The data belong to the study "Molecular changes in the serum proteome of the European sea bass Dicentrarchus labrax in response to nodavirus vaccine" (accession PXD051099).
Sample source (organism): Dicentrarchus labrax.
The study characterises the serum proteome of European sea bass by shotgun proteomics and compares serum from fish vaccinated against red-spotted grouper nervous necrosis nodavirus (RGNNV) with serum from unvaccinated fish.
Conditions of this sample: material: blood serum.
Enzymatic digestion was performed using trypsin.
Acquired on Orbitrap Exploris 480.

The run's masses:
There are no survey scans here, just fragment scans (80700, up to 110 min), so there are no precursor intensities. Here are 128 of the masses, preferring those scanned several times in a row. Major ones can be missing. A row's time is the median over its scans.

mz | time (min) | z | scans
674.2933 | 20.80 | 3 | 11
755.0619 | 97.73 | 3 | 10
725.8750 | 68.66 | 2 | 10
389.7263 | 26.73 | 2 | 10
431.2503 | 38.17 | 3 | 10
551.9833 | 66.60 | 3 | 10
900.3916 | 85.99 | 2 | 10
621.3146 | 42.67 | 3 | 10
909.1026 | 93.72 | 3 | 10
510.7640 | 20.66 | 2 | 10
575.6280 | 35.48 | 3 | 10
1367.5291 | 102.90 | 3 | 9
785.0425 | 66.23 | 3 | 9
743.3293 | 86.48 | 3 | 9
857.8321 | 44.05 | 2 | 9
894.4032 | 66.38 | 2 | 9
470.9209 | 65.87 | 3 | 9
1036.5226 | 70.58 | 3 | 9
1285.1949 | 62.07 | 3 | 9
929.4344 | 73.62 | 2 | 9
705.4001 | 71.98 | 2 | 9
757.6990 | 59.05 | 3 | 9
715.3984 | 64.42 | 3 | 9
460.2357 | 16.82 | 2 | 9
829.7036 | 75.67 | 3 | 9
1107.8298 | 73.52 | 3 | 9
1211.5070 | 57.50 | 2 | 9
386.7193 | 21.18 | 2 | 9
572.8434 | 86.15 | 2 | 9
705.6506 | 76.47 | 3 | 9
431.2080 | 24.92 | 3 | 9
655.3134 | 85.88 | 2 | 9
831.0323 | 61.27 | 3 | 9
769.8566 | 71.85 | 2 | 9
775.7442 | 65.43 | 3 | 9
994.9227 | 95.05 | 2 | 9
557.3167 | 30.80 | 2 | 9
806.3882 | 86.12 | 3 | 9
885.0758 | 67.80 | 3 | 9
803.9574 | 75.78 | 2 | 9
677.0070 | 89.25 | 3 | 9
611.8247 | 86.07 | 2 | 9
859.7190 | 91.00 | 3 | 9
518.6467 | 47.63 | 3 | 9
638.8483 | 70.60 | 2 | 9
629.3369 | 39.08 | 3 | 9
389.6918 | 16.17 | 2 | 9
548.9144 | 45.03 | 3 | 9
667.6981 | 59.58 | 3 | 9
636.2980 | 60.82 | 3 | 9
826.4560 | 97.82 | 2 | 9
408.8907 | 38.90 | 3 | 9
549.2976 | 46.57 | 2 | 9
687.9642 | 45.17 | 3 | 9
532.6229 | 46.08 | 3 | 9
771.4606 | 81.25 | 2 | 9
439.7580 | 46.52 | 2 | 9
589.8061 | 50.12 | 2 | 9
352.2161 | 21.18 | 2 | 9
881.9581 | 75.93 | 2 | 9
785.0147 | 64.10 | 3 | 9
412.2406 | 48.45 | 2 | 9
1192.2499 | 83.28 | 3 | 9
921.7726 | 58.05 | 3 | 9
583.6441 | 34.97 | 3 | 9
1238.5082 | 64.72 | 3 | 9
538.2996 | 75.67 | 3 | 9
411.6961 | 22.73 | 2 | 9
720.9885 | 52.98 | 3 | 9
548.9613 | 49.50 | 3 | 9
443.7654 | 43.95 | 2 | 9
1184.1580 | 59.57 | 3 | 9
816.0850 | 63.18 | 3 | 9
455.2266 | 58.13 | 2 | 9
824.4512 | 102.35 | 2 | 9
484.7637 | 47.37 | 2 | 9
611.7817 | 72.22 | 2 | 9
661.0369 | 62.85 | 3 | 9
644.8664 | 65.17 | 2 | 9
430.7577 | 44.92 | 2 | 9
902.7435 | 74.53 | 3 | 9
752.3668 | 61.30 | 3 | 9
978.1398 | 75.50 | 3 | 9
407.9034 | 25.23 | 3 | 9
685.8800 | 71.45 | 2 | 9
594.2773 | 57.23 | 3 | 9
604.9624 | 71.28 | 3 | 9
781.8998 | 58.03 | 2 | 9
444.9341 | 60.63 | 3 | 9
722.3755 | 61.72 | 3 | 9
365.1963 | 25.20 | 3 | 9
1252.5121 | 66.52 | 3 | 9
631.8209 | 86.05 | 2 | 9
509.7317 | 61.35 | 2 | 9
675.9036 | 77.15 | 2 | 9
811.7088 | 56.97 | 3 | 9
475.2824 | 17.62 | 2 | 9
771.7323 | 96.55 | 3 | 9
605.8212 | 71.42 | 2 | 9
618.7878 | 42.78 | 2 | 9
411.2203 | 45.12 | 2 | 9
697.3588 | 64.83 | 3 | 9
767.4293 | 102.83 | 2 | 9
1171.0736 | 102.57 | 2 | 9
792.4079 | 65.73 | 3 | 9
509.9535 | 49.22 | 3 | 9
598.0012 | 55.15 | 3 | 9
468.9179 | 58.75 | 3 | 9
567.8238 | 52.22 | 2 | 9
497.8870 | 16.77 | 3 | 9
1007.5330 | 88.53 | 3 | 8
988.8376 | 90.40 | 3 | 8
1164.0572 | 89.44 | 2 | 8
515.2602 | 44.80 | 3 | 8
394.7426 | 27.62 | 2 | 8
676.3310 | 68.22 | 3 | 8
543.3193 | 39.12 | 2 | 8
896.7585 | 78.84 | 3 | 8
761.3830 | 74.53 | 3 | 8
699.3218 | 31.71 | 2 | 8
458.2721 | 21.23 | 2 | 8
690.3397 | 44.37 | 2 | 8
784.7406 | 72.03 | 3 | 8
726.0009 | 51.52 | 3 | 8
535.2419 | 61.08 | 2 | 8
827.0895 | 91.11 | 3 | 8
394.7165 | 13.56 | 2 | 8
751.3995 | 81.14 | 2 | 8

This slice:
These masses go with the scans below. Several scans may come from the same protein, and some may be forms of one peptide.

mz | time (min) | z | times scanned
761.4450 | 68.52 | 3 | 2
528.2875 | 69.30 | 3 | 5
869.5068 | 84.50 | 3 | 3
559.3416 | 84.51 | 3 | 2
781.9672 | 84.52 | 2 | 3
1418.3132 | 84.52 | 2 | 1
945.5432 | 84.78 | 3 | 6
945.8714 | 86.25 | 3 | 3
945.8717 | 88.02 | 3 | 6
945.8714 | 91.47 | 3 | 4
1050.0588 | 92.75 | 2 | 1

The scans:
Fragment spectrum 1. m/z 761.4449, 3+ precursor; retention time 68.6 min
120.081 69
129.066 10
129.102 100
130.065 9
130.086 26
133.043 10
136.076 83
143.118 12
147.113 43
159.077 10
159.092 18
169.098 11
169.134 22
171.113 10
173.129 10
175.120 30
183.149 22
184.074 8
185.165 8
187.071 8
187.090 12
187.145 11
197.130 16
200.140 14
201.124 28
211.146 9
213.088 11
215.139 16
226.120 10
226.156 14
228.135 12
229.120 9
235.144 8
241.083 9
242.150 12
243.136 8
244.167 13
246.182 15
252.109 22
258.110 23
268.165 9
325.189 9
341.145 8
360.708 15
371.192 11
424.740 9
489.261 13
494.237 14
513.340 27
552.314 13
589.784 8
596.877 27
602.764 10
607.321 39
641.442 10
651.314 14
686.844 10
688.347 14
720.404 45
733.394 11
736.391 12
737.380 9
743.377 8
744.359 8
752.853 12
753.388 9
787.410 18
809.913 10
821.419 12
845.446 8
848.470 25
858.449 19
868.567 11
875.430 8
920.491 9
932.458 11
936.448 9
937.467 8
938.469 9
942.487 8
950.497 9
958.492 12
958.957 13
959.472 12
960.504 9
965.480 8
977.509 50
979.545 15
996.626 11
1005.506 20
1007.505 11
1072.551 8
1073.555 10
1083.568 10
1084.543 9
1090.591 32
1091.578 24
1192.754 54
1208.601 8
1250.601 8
Leading candidate: HNLELIQELPVQNLKPAVVK
Certainty: 0.99
Source protein: Alpha-2-macroglobulin (LOC127362165, A0A8P4G730)
Peak assignments: y1-H2O 129.102, y1-NH3 130.086, y1 147.113, y3++ 173.129, y2 246.182, b2 252.109, int PAV 268.165, int PVQ 325.189, b6++ 360.708, int IQE 371.192, b7++ 424.740, b8++ 489.261, b4 494.237, y5 513.340, int PVQNL 552.314, y11++ 596.877, b5 607.321, y6 641.442, b6 720.404, b7 848.470, y8 868.567, b8 977.509, y9 996.626, b9-NH3 1073.555, b9 1090.591, y11 1192.754

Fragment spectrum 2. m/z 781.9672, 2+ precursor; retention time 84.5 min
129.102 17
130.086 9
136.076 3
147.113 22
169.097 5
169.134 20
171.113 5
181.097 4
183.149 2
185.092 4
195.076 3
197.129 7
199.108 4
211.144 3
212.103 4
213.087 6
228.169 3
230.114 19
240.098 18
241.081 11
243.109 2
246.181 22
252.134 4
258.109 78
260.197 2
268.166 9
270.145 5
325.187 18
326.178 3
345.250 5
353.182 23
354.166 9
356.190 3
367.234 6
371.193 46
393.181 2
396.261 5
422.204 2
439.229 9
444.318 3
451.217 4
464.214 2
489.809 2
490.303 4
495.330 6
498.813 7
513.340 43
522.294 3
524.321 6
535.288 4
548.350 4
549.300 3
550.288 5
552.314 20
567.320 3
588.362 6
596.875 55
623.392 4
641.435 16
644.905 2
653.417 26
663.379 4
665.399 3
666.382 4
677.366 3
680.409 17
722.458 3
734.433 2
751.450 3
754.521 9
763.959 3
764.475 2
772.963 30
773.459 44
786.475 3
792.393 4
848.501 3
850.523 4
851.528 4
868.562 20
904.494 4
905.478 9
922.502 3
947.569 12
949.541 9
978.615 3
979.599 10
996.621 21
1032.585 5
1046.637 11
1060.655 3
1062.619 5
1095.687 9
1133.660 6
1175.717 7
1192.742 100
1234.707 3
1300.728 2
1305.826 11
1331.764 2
Relative to scan 1, the neutral mass is about 719.39 Da lighter. Shared peaks include that scan's y1, y2, y5, y6, y8, y9, y11 and y11++. Shifted by that mass: that scan's b8 to 258.109 (b2 here), b9 to 371.193 (b3 here).
Leading candidate: QELPVQNLKPAVVK
Certainty: 0.99
Source protein: Alpha-2-macroglobulin (LOC127362165, A0A8P4G730)
Peak assignments: y1-H2O 129.102, y1-NH3 130.086, y1 147.113, int PA 169.097, int PV-CO 169.134, int AV 171.113, int LP-CO 183.149, int PV 197.129, int LP 211.144, y2-H2O 228.169, a2 230.114, b2-H2O 240.098, b2-NH3 241.081, int QN 243.109, y2 246.181, b2 258.109, int PAV 268.166, int PVQ 325.187, y3 345.250, b3-H2O 353.182, b3-NH3 354.166, int PAVV 367.234, b3 371.193, int KPAV 396.261, int PVQN 439.229, b4-NH3 451.217, y9-NH3++ 490.303, y9++ 498.813, y5 513.340, y10++ 548.350, b5-H2O 549.300, b5-NH3 550.288, int PVQNL 552.314, b5 567.320, y11-NH3++ 588.362, y11++ 596.875, y6 641.435, y12-NH3++ 644.905, y12++ 653.417, b6-H2O 677.366, int PVQNLK 680.409, y7 754.521, precursor-H2O++ 772.963, precursor-NH3++ 773.459, b7-NH3 792.393, y8-NH3 851.528, y8 868.562, b8-H2O 904.494, b8-NH3 905.478, b8 922.502, y9-NH3 979.599, y9 996.621, b9-H2O 1032.585, y10 1095.687, y11-NH3 1175.717, y11 1192.742, b12-NH3 1300.728, y12 1305.826

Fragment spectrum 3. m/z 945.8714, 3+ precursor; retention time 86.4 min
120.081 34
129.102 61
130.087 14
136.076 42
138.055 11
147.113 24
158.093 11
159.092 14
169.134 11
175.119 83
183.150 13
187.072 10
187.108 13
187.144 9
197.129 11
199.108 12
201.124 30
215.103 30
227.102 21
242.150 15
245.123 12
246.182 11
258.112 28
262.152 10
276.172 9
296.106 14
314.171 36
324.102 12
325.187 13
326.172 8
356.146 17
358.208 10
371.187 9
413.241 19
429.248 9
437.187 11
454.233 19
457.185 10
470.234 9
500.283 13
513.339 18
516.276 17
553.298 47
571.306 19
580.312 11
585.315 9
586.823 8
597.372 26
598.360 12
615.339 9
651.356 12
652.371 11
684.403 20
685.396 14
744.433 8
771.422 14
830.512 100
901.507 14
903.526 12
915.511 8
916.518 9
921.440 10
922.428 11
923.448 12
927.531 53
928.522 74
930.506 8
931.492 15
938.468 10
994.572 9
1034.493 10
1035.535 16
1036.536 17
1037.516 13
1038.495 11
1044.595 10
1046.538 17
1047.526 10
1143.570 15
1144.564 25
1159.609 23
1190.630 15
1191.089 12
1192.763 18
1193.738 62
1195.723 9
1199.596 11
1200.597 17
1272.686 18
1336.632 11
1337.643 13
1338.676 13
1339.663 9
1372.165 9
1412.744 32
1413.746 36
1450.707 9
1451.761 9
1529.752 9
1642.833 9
Compared with scan 1, this peptide measures about 553.28 Da heavier. Shared peaks include scan 1's y1, y2 and y5.
Leading candidate: DIPINHNLELIQELPVQN[+0.9840]LKPAVVK
Certainty: 0.50
Other possibilities: DIPINHNLELIQELPVQ[+0.9840]NLKPAVVK [0.35]; other [0.15]
Positional isomers that this scan does not fully resolve.
Source protein: Alpha-2-macroglobulin (LOC127362165, A0A8P4G730)
Peak assignments for the leading candidate: y1-H2O 129.102, y1-NH3 130.087, y1 147.113, a2 201.124, y2 246.182, b3 326.172, y5 513.339, b5 553.298, b10-H2O++ 571.306, b10++ 580.312, y11++ 597.372, b9 1046.538, b10 1159.609, y11 1193.738, b11 1272.686

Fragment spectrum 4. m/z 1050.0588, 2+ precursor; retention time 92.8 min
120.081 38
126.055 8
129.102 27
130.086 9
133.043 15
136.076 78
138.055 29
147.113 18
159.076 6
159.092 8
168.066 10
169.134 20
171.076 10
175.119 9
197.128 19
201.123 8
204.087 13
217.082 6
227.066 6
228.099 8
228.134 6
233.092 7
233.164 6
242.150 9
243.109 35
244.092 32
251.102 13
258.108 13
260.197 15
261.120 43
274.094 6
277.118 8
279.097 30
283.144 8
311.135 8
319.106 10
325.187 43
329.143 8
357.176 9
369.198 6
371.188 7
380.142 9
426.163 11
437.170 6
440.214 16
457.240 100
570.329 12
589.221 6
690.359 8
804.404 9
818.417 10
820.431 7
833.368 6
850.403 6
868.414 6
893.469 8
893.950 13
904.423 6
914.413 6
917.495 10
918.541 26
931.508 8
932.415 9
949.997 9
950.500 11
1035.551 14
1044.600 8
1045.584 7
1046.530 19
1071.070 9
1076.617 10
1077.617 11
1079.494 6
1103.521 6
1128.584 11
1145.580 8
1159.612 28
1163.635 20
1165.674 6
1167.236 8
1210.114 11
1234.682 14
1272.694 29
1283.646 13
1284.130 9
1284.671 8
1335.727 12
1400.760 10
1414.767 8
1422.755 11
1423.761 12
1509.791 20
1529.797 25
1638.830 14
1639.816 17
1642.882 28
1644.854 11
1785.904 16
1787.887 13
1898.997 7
Leading candidate: DIPINHNLELIQELPVQN
Certainty: 0.99
Source protein: Alpha-2-macroglobulin (LOC127362165, A0A8P4G730)
Peak assignments: a2 201.123, y2-H2O 243.109, y2-NH3 244.092, y2 261.120, int PIN 325.187, int NLE 357.176, y4-NH3 440.214, y4 457.240, y5 570.329, b6 690.359, b7 804.404, b8 917.495, b9 1046.530, b10 1159.612, b11 1272.694, b12 1400.760, b13 1529.797, b14 1642.882

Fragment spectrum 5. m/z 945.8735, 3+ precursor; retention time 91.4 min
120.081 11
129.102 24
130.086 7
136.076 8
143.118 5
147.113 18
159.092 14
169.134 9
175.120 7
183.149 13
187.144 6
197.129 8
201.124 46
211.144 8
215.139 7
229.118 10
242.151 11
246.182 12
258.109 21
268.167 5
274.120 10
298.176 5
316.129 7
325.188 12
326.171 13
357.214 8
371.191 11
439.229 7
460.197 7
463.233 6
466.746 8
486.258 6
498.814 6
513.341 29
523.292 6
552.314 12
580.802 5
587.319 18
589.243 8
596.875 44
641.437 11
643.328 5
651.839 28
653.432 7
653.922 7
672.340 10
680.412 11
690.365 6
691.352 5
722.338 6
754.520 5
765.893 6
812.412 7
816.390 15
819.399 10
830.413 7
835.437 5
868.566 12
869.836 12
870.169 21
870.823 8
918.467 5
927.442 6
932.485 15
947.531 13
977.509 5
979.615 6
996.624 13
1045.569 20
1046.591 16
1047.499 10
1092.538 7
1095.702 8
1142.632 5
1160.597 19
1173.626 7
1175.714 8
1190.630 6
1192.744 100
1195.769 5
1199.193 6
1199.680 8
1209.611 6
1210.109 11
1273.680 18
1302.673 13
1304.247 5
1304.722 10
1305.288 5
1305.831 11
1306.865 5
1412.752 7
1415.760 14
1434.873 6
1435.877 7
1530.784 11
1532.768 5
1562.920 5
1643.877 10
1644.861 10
Compared with scan 1, the neutral mass is about 553.29 Da heavier. The peaks in common include that scan's y1, y2, y5, y6, y8, y9, y11 and y11++. Shifted by that mass, divided by the ion's charge: scan 1's b5 to 1160.597 (b10 here), b6 to 1273.680 (b11 here), b8 to 1530.784 (b13 here), b8++ to 765.893 (b13++ here), b9 to 1643.877 (b14 here).
Leading candidate: DIPINHN[+0.9840]LELIQELPVQNLKPAVVK
Certainty: 0.60
Other possibilities: DIPIN[+0.9840]HNLELIQELPVQNLKPAVVK [0.35]
Positional isomers that this scan does not fully resolve.
Source protein: Alpha-2-macroglobulin (LOC127362165, A0A8P4G730)
Peak assignments for the leading candidate: y1-H2O 129.102, y1-NH3 130.086, y1 147.113, int PV-CO 169.134, int IP-CO 183.149, int PV 197.129, a2 201.124, int IP 211.144, b2 229.118, int IQ 242.151, y2 246.182, int QE 258.109, int PAV 268.167, a3 298.176, int PIN 325.188, b3 326.171, int IQE 371.191, int PVQN 439.229, y9++ 498.814, y5 513.341, int PVQNL 552.314, b10++ 580.802, y11++ 596.875, y6 641.437, b6-H2O 672.340, int PVQNLK 680.412, b6 690.365, y7 754.520, b13++ 765.893, y8 868.566, y23+++ 869.836, y23+++ isotope 870.169, b8 918.467, y9 996.624, y10 1095.702, b10 1160.597, y11-NH3 1175.714, y11 1192.744, y21++ 1199.193, b11 1273.680, y23++ 1304.247, y12 1305.831, y13 1434.873, y13 isotope 1435.877, b13 1530.784, y14 1562.920, b14 1643.877

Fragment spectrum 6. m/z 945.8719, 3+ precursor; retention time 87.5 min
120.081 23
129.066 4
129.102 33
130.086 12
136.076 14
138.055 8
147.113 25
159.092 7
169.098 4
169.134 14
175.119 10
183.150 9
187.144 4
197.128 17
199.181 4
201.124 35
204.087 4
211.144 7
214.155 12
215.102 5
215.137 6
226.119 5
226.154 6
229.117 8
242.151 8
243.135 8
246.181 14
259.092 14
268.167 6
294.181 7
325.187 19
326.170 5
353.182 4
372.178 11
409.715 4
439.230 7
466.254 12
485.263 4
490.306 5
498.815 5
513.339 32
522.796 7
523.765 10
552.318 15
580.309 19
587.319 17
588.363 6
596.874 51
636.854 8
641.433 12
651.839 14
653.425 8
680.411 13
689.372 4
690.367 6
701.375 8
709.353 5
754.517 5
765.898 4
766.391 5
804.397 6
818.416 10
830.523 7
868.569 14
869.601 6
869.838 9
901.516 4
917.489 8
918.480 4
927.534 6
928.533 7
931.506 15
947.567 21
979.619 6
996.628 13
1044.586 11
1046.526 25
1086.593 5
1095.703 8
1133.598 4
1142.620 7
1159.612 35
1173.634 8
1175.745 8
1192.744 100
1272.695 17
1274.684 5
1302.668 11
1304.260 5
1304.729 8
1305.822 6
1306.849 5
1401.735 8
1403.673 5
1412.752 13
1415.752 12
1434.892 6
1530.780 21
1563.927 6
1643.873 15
Against scan 1, the neutral mass is about 553.28 Da heavier. The peaks in common include that scan's y1, y2, y5, y6, y8, y9, y11 and y11++. Shifted by that mass, divided by the ion's charge: that scan's b7 to 1401.735 (b12 here), b7++ to 701.375 (b12++ here), b8 to 1530.780 (b13 here), b8++ to 765.898 (b13++ here), b9 to 1643.873 (b14 here).
Leading candidate: DIPINHNLELIQ[+0.9840]ELPVQNLKPAVVK
Certainty: 0.99
Source protein: Alpha-2-macroglobulin (LOC127362165, A0A8P4G730)
Peak assignments: y1-H2O 129.102, y1-NH3 130.086, y1 147.113, int PA 169.098, int PV-CO 169.134, int IP-CO 183.150, int PV 197.128, a2 201.124, int IP 211.144, int LE-CO 215.137, int KP 226.154, b2 229.117, int LE 243.135, y2 246.181, int Q[+0.9840]E 259.092, int PAV 268.167, int PIN 325.187, b3 326.170, int IQ[+0.9840]E 372.178, int PVQN 439.230, int ELIQ[+0.9840] 485.263, y9-NH3++ 490.306, y9++ 498.815, y5 513.339, b9++ 523.765, int PVQNL 552.318, b10++ 580.309, y11-NH3++ 588.363, y11++ 596.874, b11++ 636.854, y6 641.433, y12++ 653.425, int PVQNLK 680.411, int PINHNL 689.372, b6 690.367, b12++ 701.375, y7 754.517, b13++ 765.898, b7 804.397, y8 868.569, y23+++ 869.838, b8 917.489, y9 996.628, b9 1046.526, y10 1095.703, b10 1159.612, y11 1192.744, b11 1272.695, y23++ 1304.260, y12 1305.822, b12 1401.735, y13 1434.892, b13 1530.780, y14 1563.927, b14 1643.873

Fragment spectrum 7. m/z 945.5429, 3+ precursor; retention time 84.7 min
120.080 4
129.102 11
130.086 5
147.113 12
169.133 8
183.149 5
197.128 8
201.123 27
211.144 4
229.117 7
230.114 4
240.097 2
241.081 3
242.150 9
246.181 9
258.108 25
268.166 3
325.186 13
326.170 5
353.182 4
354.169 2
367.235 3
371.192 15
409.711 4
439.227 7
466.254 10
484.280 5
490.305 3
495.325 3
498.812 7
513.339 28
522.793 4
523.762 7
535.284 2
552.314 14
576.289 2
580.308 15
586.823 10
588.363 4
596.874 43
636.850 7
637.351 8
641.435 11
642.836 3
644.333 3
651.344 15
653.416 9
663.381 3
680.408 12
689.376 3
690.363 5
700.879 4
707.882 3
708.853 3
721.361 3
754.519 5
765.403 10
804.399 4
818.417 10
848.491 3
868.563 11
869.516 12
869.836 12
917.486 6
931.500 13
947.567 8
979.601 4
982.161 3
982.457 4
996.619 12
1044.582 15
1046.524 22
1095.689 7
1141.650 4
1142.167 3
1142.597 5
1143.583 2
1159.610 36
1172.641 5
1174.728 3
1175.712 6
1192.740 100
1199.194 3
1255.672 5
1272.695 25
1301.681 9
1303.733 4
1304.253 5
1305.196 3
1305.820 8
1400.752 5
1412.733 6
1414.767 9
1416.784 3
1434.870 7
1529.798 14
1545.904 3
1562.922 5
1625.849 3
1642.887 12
Against scan 6, the neutral mass is about 0.99 Da lighter. Shared peaks include that scan's y9, y9++, y10, y11, y11++, y12, y12++ and y13. Shifted by that mass, divided by the ion's charge: that scan's b12 to 1400.752, b12++ to 700.879, b13 to 1529.798, b13++ to 765.403, b14 to 1642.887.
Leading candidate: DIPINHNLELIQELPVQNLKPAVVK
Certainty: 0.99
Source protein: Alpha-2-macroglobulin (LOC127362165, A0A8P4G730)
Peak assignments: y1-H2O 129.102, y1-NH3 130.086, y1 147.113, int PV-CO 169.133, int IP-CO 183.149, int PV 197.128, a2 201.123, int IP 211.144, b2 229.117, int QE-CO 230.114, int QE-H2O 240.097, int IQ 242.150, y2 246.181, int QE 258.108, int PAV 268.166, int PIN 325.186, b3 326.170, int IQE-H2O 353.182, int PAVV 367.235, int IQE 371.192, int PVQN 439.227, int ELIQ 484.280, y9-NH3++ 490.305, y9++ 498.812, y5 513.339, b9++ 523.762, b5-H2O 535.284, int PVQNL 552.314, int PINHN 576.289, b10++ 580.308, y11-NH3++ 588.363, y11++ 596.874, b11++ 636.850, b11++ isotope 637.351, y6 641.435, y12++ 653.416, int PVQNLK 680.408, int PINHNL 689.376, b6 690.363, b12++ 700.879, y7 754.519, b13++ 765.403, b7 804.399, y8 868.563, b8 917.486, y9-NH3 979.601, y9 996.619, b9 1046.524, y10 1095.689, b10 1159.610, y11-NH3 1175.712, y11 1192.740, b11-NH3 1255.672, b11 1272.695, y12 1305.820, b12 1400.752, y13 1434.870, b13 1529.798, y14-NH3 1545.904, y14 1562.922, b14-NH3 1625.849, b14 1642.887

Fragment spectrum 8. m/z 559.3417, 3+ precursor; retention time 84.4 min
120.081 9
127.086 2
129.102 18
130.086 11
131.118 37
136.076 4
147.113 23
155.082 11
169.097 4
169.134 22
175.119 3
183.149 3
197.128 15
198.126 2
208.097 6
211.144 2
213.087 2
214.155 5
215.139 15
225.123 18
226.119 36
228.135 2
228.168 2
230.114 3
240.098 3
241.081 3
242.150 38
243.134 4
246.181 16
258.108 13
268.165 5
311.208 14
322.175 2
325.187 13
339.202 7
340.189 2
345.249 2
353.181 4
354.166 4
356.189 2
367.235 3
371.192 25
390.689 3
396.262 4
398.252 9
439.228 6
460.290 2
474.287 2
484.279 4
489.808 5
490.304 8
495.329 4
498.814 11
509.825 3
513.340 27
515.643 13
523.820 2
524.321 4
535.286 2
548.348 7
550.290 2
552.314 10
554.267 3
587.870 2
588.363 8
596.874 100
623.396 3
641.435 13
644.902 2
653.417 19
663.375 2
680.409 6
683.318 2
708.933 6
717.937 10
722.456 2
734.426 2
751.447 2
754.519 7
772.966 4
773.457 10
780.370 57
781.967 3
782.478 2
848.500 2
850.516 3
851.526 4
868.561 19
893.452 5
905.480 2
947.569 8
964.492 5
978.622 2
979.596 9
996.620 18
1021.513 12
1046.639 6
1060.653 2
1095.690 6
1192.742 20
Against scan 2, the neutral mass is about 113.08 Da heavier. The peaks in common include that scan's y8, y9, y9++, y10, y10++, y11, y11++ and y12++. Shifted by that mass: that scan's b2 to 371.192 (b3 here), b3 to 484.279 (b4 here).
Leading candidate: IQELPVQNLKPAVVK
Certainty: 0.99
Source protein: Alpha-2-macroglobulin (LOC127362165, A0A8P4G730)
Peak assignments: y1-H2O 129.102, y1-NH3 130.086, y1 147.113, int PA 169.097, int PV-CO 169.134, int LP-CO 183.149, int PV 197.128, int LP 211.144, a2 214.155, int EL-CO 215.139, b2-NH3 225.123, int VQ 228.135, int QE-CO 230.114, int QE-H2O 240.098, b2 242.150, int EL 243.134, y2 246.181, int QE 258.108, int PAV 268.165, int ELP-H2O 322.175, int PVQ 325.187, int ELP 340.189, y3 345.249, b3-H2O 353.181, b3-NH3 354.166, int PAVV 367.235, b3 371.192, int KPAV 396.262, int PVQN 439.228, b4 484.279, y9-NH3++ 490.304, y9++ 498.814, y5 513.340, y10++ 548.348, int PVQNL 552.314, y11-NH3++ 588.363, y11++ 596.874, y6 641.435, y12-NH3++ 644.902, y12++ 653.417, b6-NH3 663.375, int PVQNLK 680.409, y13-H2O++ 708.933, y13++ 717.937, y7 754.519, y14-H2O++ 772.966, y14-NH3++ 773.457, y14++ 781.967, y8 868.561, b8-NH3 905.480, y9-NH3 979.596, y9 996.620, y10 1095.690, y11 1192.742

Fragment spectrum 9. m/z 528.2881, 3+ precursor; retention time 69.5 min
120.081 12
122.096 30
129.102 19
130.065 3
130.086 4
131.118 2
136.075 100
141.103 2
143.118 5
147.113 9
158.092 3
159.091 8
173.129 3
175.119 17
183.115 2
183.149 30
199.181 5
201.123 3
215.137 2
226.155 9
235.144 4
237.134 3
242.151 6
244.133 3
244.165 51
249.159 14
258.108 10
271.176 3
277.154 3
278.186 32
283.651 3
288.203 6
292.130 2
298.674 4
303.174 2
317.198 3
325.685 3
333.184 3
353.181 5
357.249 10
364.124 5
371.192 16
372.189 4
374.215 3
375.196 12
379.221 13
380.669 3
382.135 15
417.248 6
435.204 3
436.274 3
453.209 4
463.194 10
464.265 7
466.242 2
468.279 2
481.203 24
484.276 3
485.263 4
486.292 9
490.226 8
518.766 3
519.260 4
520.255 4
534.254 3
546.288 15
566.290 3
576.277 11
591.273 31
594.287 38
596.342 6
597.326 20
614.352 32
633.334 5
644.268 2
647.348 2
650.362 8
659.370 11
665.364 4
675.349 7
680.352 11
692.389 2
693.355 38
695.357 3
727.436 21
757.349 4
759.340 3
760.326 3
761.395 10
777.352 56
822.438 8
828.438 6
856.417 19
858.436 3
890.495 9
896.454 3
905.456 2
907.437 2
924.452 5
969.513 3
Leading candidate: EDHVLVYIQELPK
Certainty: 0.99
Source protein: Alpha-2-macroglobulin (LOC127362165, A0A8P4G730)
Peak assignments: y1-H2O 129.102, y1-NH3 130.086, Y immonium 136.075, y1 147.113, y2-H2O 226.155, int HV 237.134, int IQ 242.151, y2 244.165, int YI-CO 249.159, int QE 258.108, int YI 277.154, y5-H2O++ 298.674, int IQE-H2O 353.181, y3 357.249, b3-H2O 364.124, int IQE 371.192, b3 382.135, a4 453.209, b4-H2O 463.194, y4-H2O 468.279, b4 481.203, int IQEL 484.276, y4 486.292, int YIQE 534.254, a5 566.290, b5-H2O 576.277, b5 594.287, y5-H2O 596.342, y5-NH3 597.326, y5 614.352, a6 665.364, b6-H2O 675.349, b6 693.355, y6 727.436, b7 856.417, y7 890.495, b8 969.513

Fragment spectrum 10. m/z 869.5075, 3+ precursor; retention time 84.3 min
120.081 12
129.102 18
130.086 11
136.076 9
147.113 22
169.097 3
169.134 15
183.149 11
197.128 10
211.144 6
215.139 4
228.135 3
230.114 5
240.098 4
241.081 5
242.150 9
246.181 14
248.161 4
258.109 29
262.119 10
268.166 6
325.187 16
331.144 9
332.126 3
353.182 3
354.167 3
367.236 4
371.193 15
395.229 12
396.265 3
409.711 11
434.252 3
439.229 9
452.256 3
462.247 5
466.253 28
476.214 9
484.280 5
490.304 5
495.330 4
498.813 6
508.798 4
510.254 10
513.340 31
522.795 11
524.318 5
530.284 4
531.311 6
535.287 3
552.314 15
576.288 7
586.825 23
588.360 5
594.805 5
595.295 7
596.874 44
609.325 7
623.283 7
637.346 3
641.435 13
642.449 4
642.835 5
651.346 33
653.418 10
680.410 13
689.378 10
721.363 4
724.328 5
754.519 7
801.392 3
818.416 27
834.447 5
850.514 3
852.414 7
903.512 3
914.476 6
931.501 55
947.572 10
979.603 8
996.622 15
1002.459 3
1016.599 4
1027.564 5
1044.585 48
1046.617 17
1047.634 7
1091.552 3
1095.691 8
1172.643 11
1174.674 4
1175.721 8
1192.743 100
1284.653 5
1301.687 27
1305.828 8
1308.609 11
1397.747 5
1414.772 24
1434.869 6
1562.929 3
Against scan 7, this peptide measures about 228.11 Da lighter. The peaks in common include that scan's y9++, y10, y11, y11++, y12, y12++, y13 and y14. Moved by the same mass, divided by the ion's charge: that scan's b6 to 462.247 (b4 here), b7 to 576.288 (b5 here), b8 to 689.378 (b6 here), b9 to 818.416 (b7 here), b9++ to 409.711 (b7++ here).
Leading candidate: PINHNLELIQELPVQNLKPAVVK
Certainty: 0.99
Source protein: Alpha-2-macroglobulin (LOC127362165, A0A8P4G730)
Peak assignments: y1-H2O 129.102, y1-NH3 130.086, y1 147.113, int PA 169.097, int PV-CO 169.134, a2 183.149, int PV 197.128, b2 211.144, int IN 228.135, int QE-CO 230.114, int QE-H2O 240.098, int IQ 242.150, y2 246.181, int QE 258.109, int PAV 268.166, b3 325.187, int IQE-H2O 353.182, int PAVV 367.236, int IQE 371.193, b7++ 409.711, a4 434.252, int PVQN 439.229, b4 462.247, b8++ 466.253, int ELIQ 484.280, y9-NH3++ 490.304, y9++ 498.813, y5 513.340, b9++ 522.795, int PVQNL 552.314, b5 576.288, b10++ 586.825, y11-NH3++ 588.360, y11++ 596.874, y6 641.435, b11-NH3++ 642.835, b11++ 651.346, y12++ 653.418, int PVQNLK 680.410, b6 689.378, y7 754.519, b7-NH3 801.392, b7 818.416, b8-NH3 914.476, b8 931.501, y9-NH3 979.603, y9 996.622, b9-NH3 1027.564, b9 1044.585, y10 1095.691, b10 1172.643, y11-NH3 1175.721, y11 1192.743, b11-NH3 1284.653, b11 1301.687, y12 1305.828, b12-NH3 1397.747, b12 1414.772, y13 1434.869, y14 1562.929

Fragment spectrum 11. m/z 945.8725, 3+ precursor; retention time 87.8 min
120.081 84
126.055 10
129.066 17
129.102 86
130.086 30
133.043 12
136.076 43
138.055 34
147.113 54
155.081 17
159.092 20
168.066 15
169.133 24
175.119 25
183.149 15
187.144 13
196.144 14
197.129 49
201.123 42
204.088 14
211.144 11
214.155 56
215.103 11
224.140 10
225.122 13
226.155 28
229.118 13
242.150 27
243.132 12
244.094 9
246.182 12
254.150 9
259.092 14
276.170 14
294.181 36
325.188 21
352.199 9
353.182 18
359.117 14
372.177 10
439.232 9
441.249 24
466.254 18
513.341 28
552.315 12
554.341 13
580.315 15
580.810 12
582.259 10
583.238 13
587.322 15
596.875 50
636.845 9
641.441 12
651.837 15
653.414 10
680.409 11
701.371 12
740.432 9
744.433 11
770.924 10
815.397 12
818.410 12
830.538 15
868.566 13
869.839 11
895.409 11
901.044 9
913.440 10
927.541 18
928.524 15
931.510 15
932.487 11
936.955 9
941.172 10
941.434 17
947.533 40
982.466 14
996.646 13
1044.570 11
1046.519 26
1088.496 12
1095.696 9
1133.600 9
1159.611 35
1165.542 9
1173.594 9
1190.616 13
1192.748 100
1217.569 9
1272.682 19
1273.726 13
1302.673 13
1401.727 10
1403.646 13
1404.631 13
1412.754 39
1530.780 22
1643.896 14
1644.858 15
Same precursor as scan 6 and at about the same time. Shared peaks include that scan's y5, y6, y8, y10, y11, y11++, y12++ and y23+++.
Leading candidate: DIPINHNLELIQ[+0.9840]ELPVQNLKPAVVK
Certainty: 0.98
Source protein: Alpha-2-macroglobulin (LOC127362165, A0A8P4G730)
Peak assignments: y1-H2O 129.102, y1-NH3 130.086, y1 147.113, a2 201.123, b2 229.118, y2 246.182, int PIN 325.188, int IQ[+0.9840]E 372.177, int PVQN 439.232, y5 513.341, int PVQNL 552.315, b10++ 580.315, y11++ 596.875, b11++ 636.845, y6 641.441, y12++ 653.414, int PVQNLK 680.409, b12++ 701.371, y8 868.566, y23+++ 869.839, b9 1046.519, y10 1095.696, b10 1159.611, y11 1192.748, b11 1272.682, b12 1401.727, b13 1530.780, b14 1643.896

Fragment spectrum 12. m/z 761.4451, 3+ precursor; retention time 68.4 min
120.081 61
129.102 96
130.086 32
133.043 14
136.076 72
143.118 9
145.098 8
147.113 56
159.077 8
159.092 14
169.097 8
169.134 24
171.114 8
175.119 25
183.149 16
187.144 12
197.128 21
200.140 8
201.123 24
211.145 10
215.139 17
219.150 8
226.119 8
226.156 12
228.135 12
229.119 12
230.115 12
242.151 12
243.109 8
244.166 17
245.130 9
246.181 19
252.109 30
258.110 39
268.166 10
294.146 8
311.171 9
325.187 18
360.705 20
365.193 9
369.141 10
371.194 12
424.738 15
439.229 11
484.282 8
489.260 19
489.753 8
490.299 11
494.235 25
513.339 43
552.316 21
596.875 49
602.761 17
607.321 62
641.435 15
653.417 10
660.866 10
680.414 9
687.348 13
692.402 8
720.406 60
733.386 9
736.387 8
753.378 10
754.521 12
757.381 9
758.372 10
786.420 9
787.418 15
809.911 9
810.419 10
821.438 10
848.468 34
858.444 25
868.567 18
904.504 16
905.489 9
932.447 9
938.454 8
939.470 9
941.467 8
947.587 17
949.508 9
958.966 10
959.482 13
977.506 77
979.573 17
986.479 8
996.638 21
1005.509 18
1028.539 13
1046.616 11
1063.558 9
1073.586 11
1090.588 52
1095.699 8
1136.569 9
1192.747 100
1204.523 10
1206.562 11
The same precursor as scan 1 and at about the same time. The peaks in common include scan 1's b9, y1, y2, y5, y6, y8, y11 and y11++.
Leading candidate: HNLELIQELPVQNLKPAVVK
Certainty: 0.99
Source protein: Alpha-2-macroglobulin (LOC127362165, A0A8P4G730)
Peak assignments: y1-H2O 129.102, y1-NH3 130.086, int AV-CO 143.118, y1 147.113, int PA 169.097, int PV-CO 169.134, int AV 171.114, int LP-CO 183.149, int PV 197.128, int NL-CO 200.140, int LP 211.145, int KP 226.156, int NL 228.135, int QE-CO 230.115, int IQ 242.151, int QN 243.109, y2 246.181, b2 252.109, int QE 258.110, int PAV 268.166, int PVQ 325.187, b6++ 360.705, b3 365.193, int IQE 371.194, b7++ 424.738, int PVQN 439.229, b8++ 489.260, y9-NH3++ 490.299, b4 494.235, y5 513.339, int PVQNL 552.316, y11++ 596.875, b5 607.321, y6 641.435, y12++ 653.417, int PVQNLK 680.414, b6 720.406, y7 754.521, b7 848.468, y8 868.567, a8 949.508, b8 977.506, b9 1090.588, y10 1095.699, y11 1192.747

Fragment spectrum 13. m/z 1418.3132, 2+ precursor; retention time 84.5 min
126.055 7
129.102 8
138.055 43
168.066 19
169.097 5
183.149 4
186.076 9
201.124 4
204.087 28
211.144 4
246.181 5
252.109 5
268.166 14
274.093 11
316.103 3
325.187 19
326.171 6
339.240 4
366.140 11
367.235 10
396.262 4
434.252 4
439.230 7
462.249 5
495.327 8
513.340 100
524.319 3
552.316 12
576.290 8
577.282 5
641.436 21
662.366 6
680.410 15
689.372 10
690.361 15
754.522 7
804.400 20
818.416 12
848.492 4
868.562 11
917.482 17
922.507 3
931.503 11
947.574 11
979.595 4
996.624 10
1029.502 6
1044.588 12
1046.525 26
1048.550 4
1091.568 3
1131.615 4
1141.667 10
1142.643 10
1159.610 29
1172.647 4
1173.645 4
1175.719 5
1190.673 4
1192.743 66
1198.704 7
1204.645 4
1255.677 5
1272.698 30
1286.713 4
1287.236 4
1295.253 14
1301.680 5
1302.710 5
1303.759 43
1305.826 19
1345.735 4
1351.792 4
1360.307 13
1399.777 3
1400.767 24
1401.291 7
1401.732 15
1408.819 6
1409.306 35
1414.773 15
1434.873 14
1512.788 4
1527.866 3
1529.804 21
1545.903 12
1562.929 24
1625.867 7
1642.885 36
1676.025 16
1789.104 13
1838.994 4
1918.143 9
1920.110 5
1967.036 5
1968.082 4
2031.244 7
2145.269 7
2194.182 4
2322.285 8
Leading candidate: DIPINHNLELIQELPVQNLKPAVVK picked at isotope +1
Certainty: 0.99
Source protein: Alpha-2-macroglobulin (LOC127362165, A0A8P4G730)
Peak assignments: y1-H2O 129.102, int PA 169.097, int IP-CO 183.149, a2 201.124, int IP 211.144, y2 246.181, int NH 252.109, int PAV 268.166, int PIN 325.187, b3 326.171, int LKP 339.240, int PAVV 367.235, int KPAV 396.262, int PVQN 439.230, int PINH 462.249, y5 513.340, int PVQNL 552.316, int PINHN 576.290, y6 641.436, a6 662.366, int PVQNLK 680.410, int PINHNL 689.372, b6 690.361, y7 754.522, b7 804.400, y8 868.562, b8 917.482, y9-NH3 979.595, y9 996.624, b9-NH3 1029.502, b9 1046.525, a10 1131.615, y20++ 1141.667, b10 1159.610, y11-NH3 1175.719, y11 1192.743, y21++ 1198.704, b11-NH3 1255.677, b11 1272.698, b23-NH3++ 1286.713, y23-NH3++ 1295.253, y23++ 1303.759, y12 1305.826, y24-NH3++ 1351.792, y24++ 1360.307, b12 1400.767, precursor-H2O++ 1408.819, precursor-NH3++ 1409.306, y13 1434.873, b13-NH3 1512.788, b13 1529.804, y14-NH3 1545.903, y14 1562.929, b14-NH3 1625.867, b14 1642.885, y15 1676.025, y16 1789.104, b16 1838.994, y17 1918.143, y18 2031.244, y19 2145.269, b19 2194.182, b20 2322.285

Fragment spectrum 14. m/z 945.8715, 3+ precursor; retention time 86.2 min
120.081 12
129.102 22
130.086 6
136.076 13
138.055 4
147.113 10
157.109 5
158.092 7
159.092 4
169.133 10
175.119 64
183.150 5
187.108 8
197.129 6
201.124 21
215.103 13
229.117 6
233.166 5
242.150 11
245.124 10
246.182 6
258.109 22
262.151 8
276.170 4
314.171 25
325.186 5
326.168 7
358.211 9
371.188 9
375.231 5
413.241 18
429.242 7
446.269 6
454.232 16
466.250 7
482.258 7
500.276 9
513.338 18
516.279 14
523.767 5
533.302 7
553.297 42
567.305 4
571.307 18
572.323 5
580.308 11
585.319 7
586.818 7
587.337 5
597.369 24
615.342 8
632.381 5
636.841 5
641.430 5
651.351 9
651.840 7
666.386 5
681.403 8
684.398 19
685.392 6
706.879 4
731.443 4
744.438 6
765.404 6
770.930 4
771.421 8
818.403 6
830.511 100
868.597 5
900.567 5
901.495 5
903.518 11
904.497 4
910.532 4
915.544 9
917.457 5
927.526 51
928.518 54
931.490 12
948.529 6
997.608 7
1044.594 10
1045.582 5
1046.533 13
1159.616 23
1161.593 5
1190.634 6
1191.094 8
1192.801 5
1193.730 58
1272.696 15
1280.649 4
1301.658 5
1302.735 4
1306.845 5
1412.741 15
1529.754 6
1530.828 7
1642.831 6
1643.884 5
The same precursor as scan 6. A modification may sit on another residue here, which would move the fragments between the two sites. Shared peaks include scan 6's b10, b10++, b11, b11++, y1, y2, y5 and y6.
Leading candidate: DIPINHNLELIQELPVQN[+0.9840]LKPAVVK
Certainty: 0.55
Other possibilities: DIPINHNLELIQELPVQ[+0.9840]NLKPAVVK [0.40]
Positional isomers that this scan does not fully resolve.
Source protein: Alpha-2-macroglobulin (LOC127362165, A0A8P4G730)
Peak assignments for the leading candidate: y1-H2O 129.102, y1-NH3 130.086, y1 147.113, a2 201.124, b2 229.117, y2 246.182, int PIN 325.186, b3 326.168, y5 513.338, b9++ 523.767, b5 553.297, b10-H2O++ 571.307, b10++ 580.308, y11++ 597.369, b11++ 636.841, y6 641.430, b13++ 765.404, y9 997.608, b9 1046.533, b10 1159.616, y11 1193.730, b11 1272.696

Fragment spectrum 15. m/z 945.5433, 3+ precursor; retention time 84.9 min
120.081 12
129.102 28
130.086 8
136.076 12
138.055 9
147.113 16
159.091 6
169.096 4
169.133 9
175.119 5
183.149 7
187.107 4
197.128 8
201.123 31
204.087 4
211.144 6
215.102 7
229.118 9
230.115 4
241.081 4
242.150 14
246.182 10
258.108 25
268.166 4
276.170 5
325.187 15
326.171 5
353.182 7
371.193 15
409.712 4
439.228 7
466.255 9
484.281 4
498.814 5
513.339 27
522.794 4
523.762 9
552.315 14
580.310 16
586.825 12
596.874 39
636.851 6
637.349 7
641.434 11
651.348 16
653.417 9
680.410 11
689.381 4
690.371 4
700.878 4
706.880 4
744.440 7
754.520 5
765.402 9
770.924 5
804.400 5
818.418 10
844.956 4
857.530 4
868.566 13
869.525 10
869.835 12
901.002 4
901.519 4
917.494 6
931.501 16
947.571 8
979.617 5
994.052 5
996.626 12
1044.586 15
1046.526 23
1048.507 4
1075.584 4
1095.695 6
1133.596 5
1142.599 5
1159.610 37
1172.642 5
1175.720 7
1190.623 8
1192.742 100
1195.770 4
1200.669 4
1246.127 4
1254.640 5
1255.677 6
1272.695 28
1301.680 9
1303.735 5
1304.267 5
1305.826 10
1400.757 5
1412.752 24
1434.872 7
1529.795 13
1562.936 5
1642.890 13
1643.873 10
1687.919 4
The same precursor as scan 7 and at about the same time. Shared peaks include that scan's y9++, y10, y11, y11++, y12, y12++, y13 and y14.
Leading candidate: DIPINHNLELIQELPVQNLKPAVVK
Certainty: 0.99
Source protein: Alpha-2-macroglobulin (LOC127362165, A0A8P4G730)
Peak assignments: y1-H2O 129.102, y1-NH3 130.086, y1 147.113, int PA 169.096, int PV-CO 169.133, int IP-CO 183.149, int PV 197.128, a2 201.123, int IP 211.144, b2 229.118, int QE-CO 230.115, int IQ 242.150, y2 246.182, int QE 258.108, int PAV 268.166, int PIN 325.187, b3 326.171, int IQE-H2O 353.182, int IQE 371.193, int PVQN 439.228, y9++ 498.814, y5 513.339, b9++ 523.762, int PVQNL 552.315, b10++ 580.310, y11++ 596.874, b11++ 636.851, b11++ isotope 637.349, y6 641.434, y12++ 653.417, int PVQNLK 680.410, b12++ 700.878, y7 754.520, b13++ 765.402, b7 804.400, y8 868.566, b8 917.494, y9 996.626, b9 1046.526, y10 1095.695, b10 1159.610, y11-NH3 1175.720, y11 1192.742, b11-NH3 1255.677, b11 1272.695, y12 1305.826, b12 1400.757, y13 1434.872, b13 1529.795, y14 1562.936, b14 1642.890

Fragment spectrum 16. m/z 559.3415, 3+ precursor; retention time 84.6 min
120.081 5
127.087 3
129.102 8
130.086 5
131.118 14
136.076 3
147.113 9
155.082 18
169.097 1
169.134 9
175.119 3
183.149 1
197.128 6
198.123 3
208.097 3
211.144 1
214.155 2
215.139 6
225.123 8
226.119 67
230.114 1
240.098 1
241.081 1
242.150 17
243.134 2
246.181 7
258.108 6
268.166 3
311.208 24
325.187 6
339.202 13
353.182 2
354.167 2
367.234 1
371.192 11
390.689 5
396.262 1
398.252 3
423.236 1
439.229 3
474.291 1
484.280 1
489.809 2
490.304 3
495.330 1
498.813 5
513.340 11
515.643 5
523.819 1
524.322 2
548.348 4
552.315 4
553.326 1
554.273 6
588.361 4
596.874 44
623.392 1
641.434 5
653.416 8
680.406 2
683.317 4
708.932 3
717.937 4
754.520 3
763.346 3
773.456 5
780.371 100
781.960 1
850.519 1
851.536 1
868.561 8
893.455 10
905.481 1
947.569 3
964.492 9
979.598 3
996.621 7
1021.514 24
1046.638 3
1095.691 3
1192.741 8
Same precursor as scan 8 and at about the same time. Recurring here: that scan's y9++, y10, y10++, y11, y11++, y12++, y13++ and y14++.
Leading candidate: IQELPVQNLKPAVVK
Certainty: 0.99
Source protein: Alpha-2-macroglobulin (LOC127362165, A0A8P4G730)
Peak assignments: y1-H2O 129.102, y1-NH3 130.086, y1 147.113, a2 214.155, b2-NH3 225.123, b2 242.150, y2 246.181, int PAV 268.166, int PVQ 325.187, b3-H2O 353.182, b3-NH3 354.167, int PAVV 367.234, b3 371.192, int KPAV 396.262, int PVQN 439.229, b4 484.280, y9-NH3++ 490.304, y9++ 498.813, y5 513.340, y10++ 548.348, int PVQNL 552.315, y11-NH3++ 588.361, y11++ 596.874, y6 641.434, y12++ 653.416, int PVQNLK 680.406, y13-H2O++ 708.932, y13++ 717.937, y7 754.520, y14-NH3++ 773.456, y14++ 781.960, y8-NH3 851.536, y8 868.561, b8-NH3 905.481, y9-NH3 979.598, y9 996.621, y10 1095.691, y11 1192.741

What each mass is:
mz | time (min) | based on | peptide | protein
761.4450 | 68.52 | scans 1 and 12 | HNLELIQELPVQNLKPAVVK | Alpha-2-macroglobulin (A0A8P4G730)
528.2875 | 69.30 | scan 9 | EDHVLVYIQELPK | Alpha-2-macroglobulin (A0A8P4G730)
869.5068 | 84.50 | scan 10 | PINHNLELIQELPVQNLKPAVVK | Alpha-2-macroglobulin (A0A8P4G730)
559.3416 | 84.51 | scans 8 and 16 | IQELPVQNLKPAVVK | Alpha-2-macroglobulin (A0A8P4G730)
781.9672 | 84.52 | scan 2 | QELPVQNLKPAVVK | Alpha-2-macroglobulin (A0A8P4G730)
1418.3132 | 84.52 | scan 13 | DIPINHNLELIQELPVQNLKPAVVK picked at isotope +1 | Alpha-2-macroglobulin (A0A8P4G730)
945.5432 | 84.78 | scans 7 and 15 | DIPINHNLELIQELPVQNLKPAVVK | Alpha-2-macroglobulin (A0A8P4G730)
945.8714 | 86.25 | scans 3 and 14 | DIPINHNLELIQELPVQN[+0.9840]LKPAVVK (site uncertain) | Alpha-2-macroglobulin (A0A8P4G730)
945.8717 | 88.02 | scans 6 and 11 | DIPINHNLELIQ[+0.9840]ELPVQNLKPAVVK | Alpha-2-macroglobulin (A0A8P4G730)
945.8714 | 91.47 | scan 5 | DIPINHN[+0.9840]LELIQELPVQNLKPAVVK (site uncertain) | Alpha-2-macroglobulin (A0A8P4G730)
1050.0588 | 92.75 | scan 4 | DIPINHNLELIQELPVQN | Alpha-2-macroglobulin (A0A8P4G730)

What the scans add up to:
- Scans 1, 2, 3, 4, 5, 6, 7, 8, 9, 10, 11, 12, 13, 14, 15 and 16: 7 peptides of Alpha-2-macroglobulin (LOC127362165, A0A8P4G730). These scans cover residues 1401-1438 of its 1460 residues.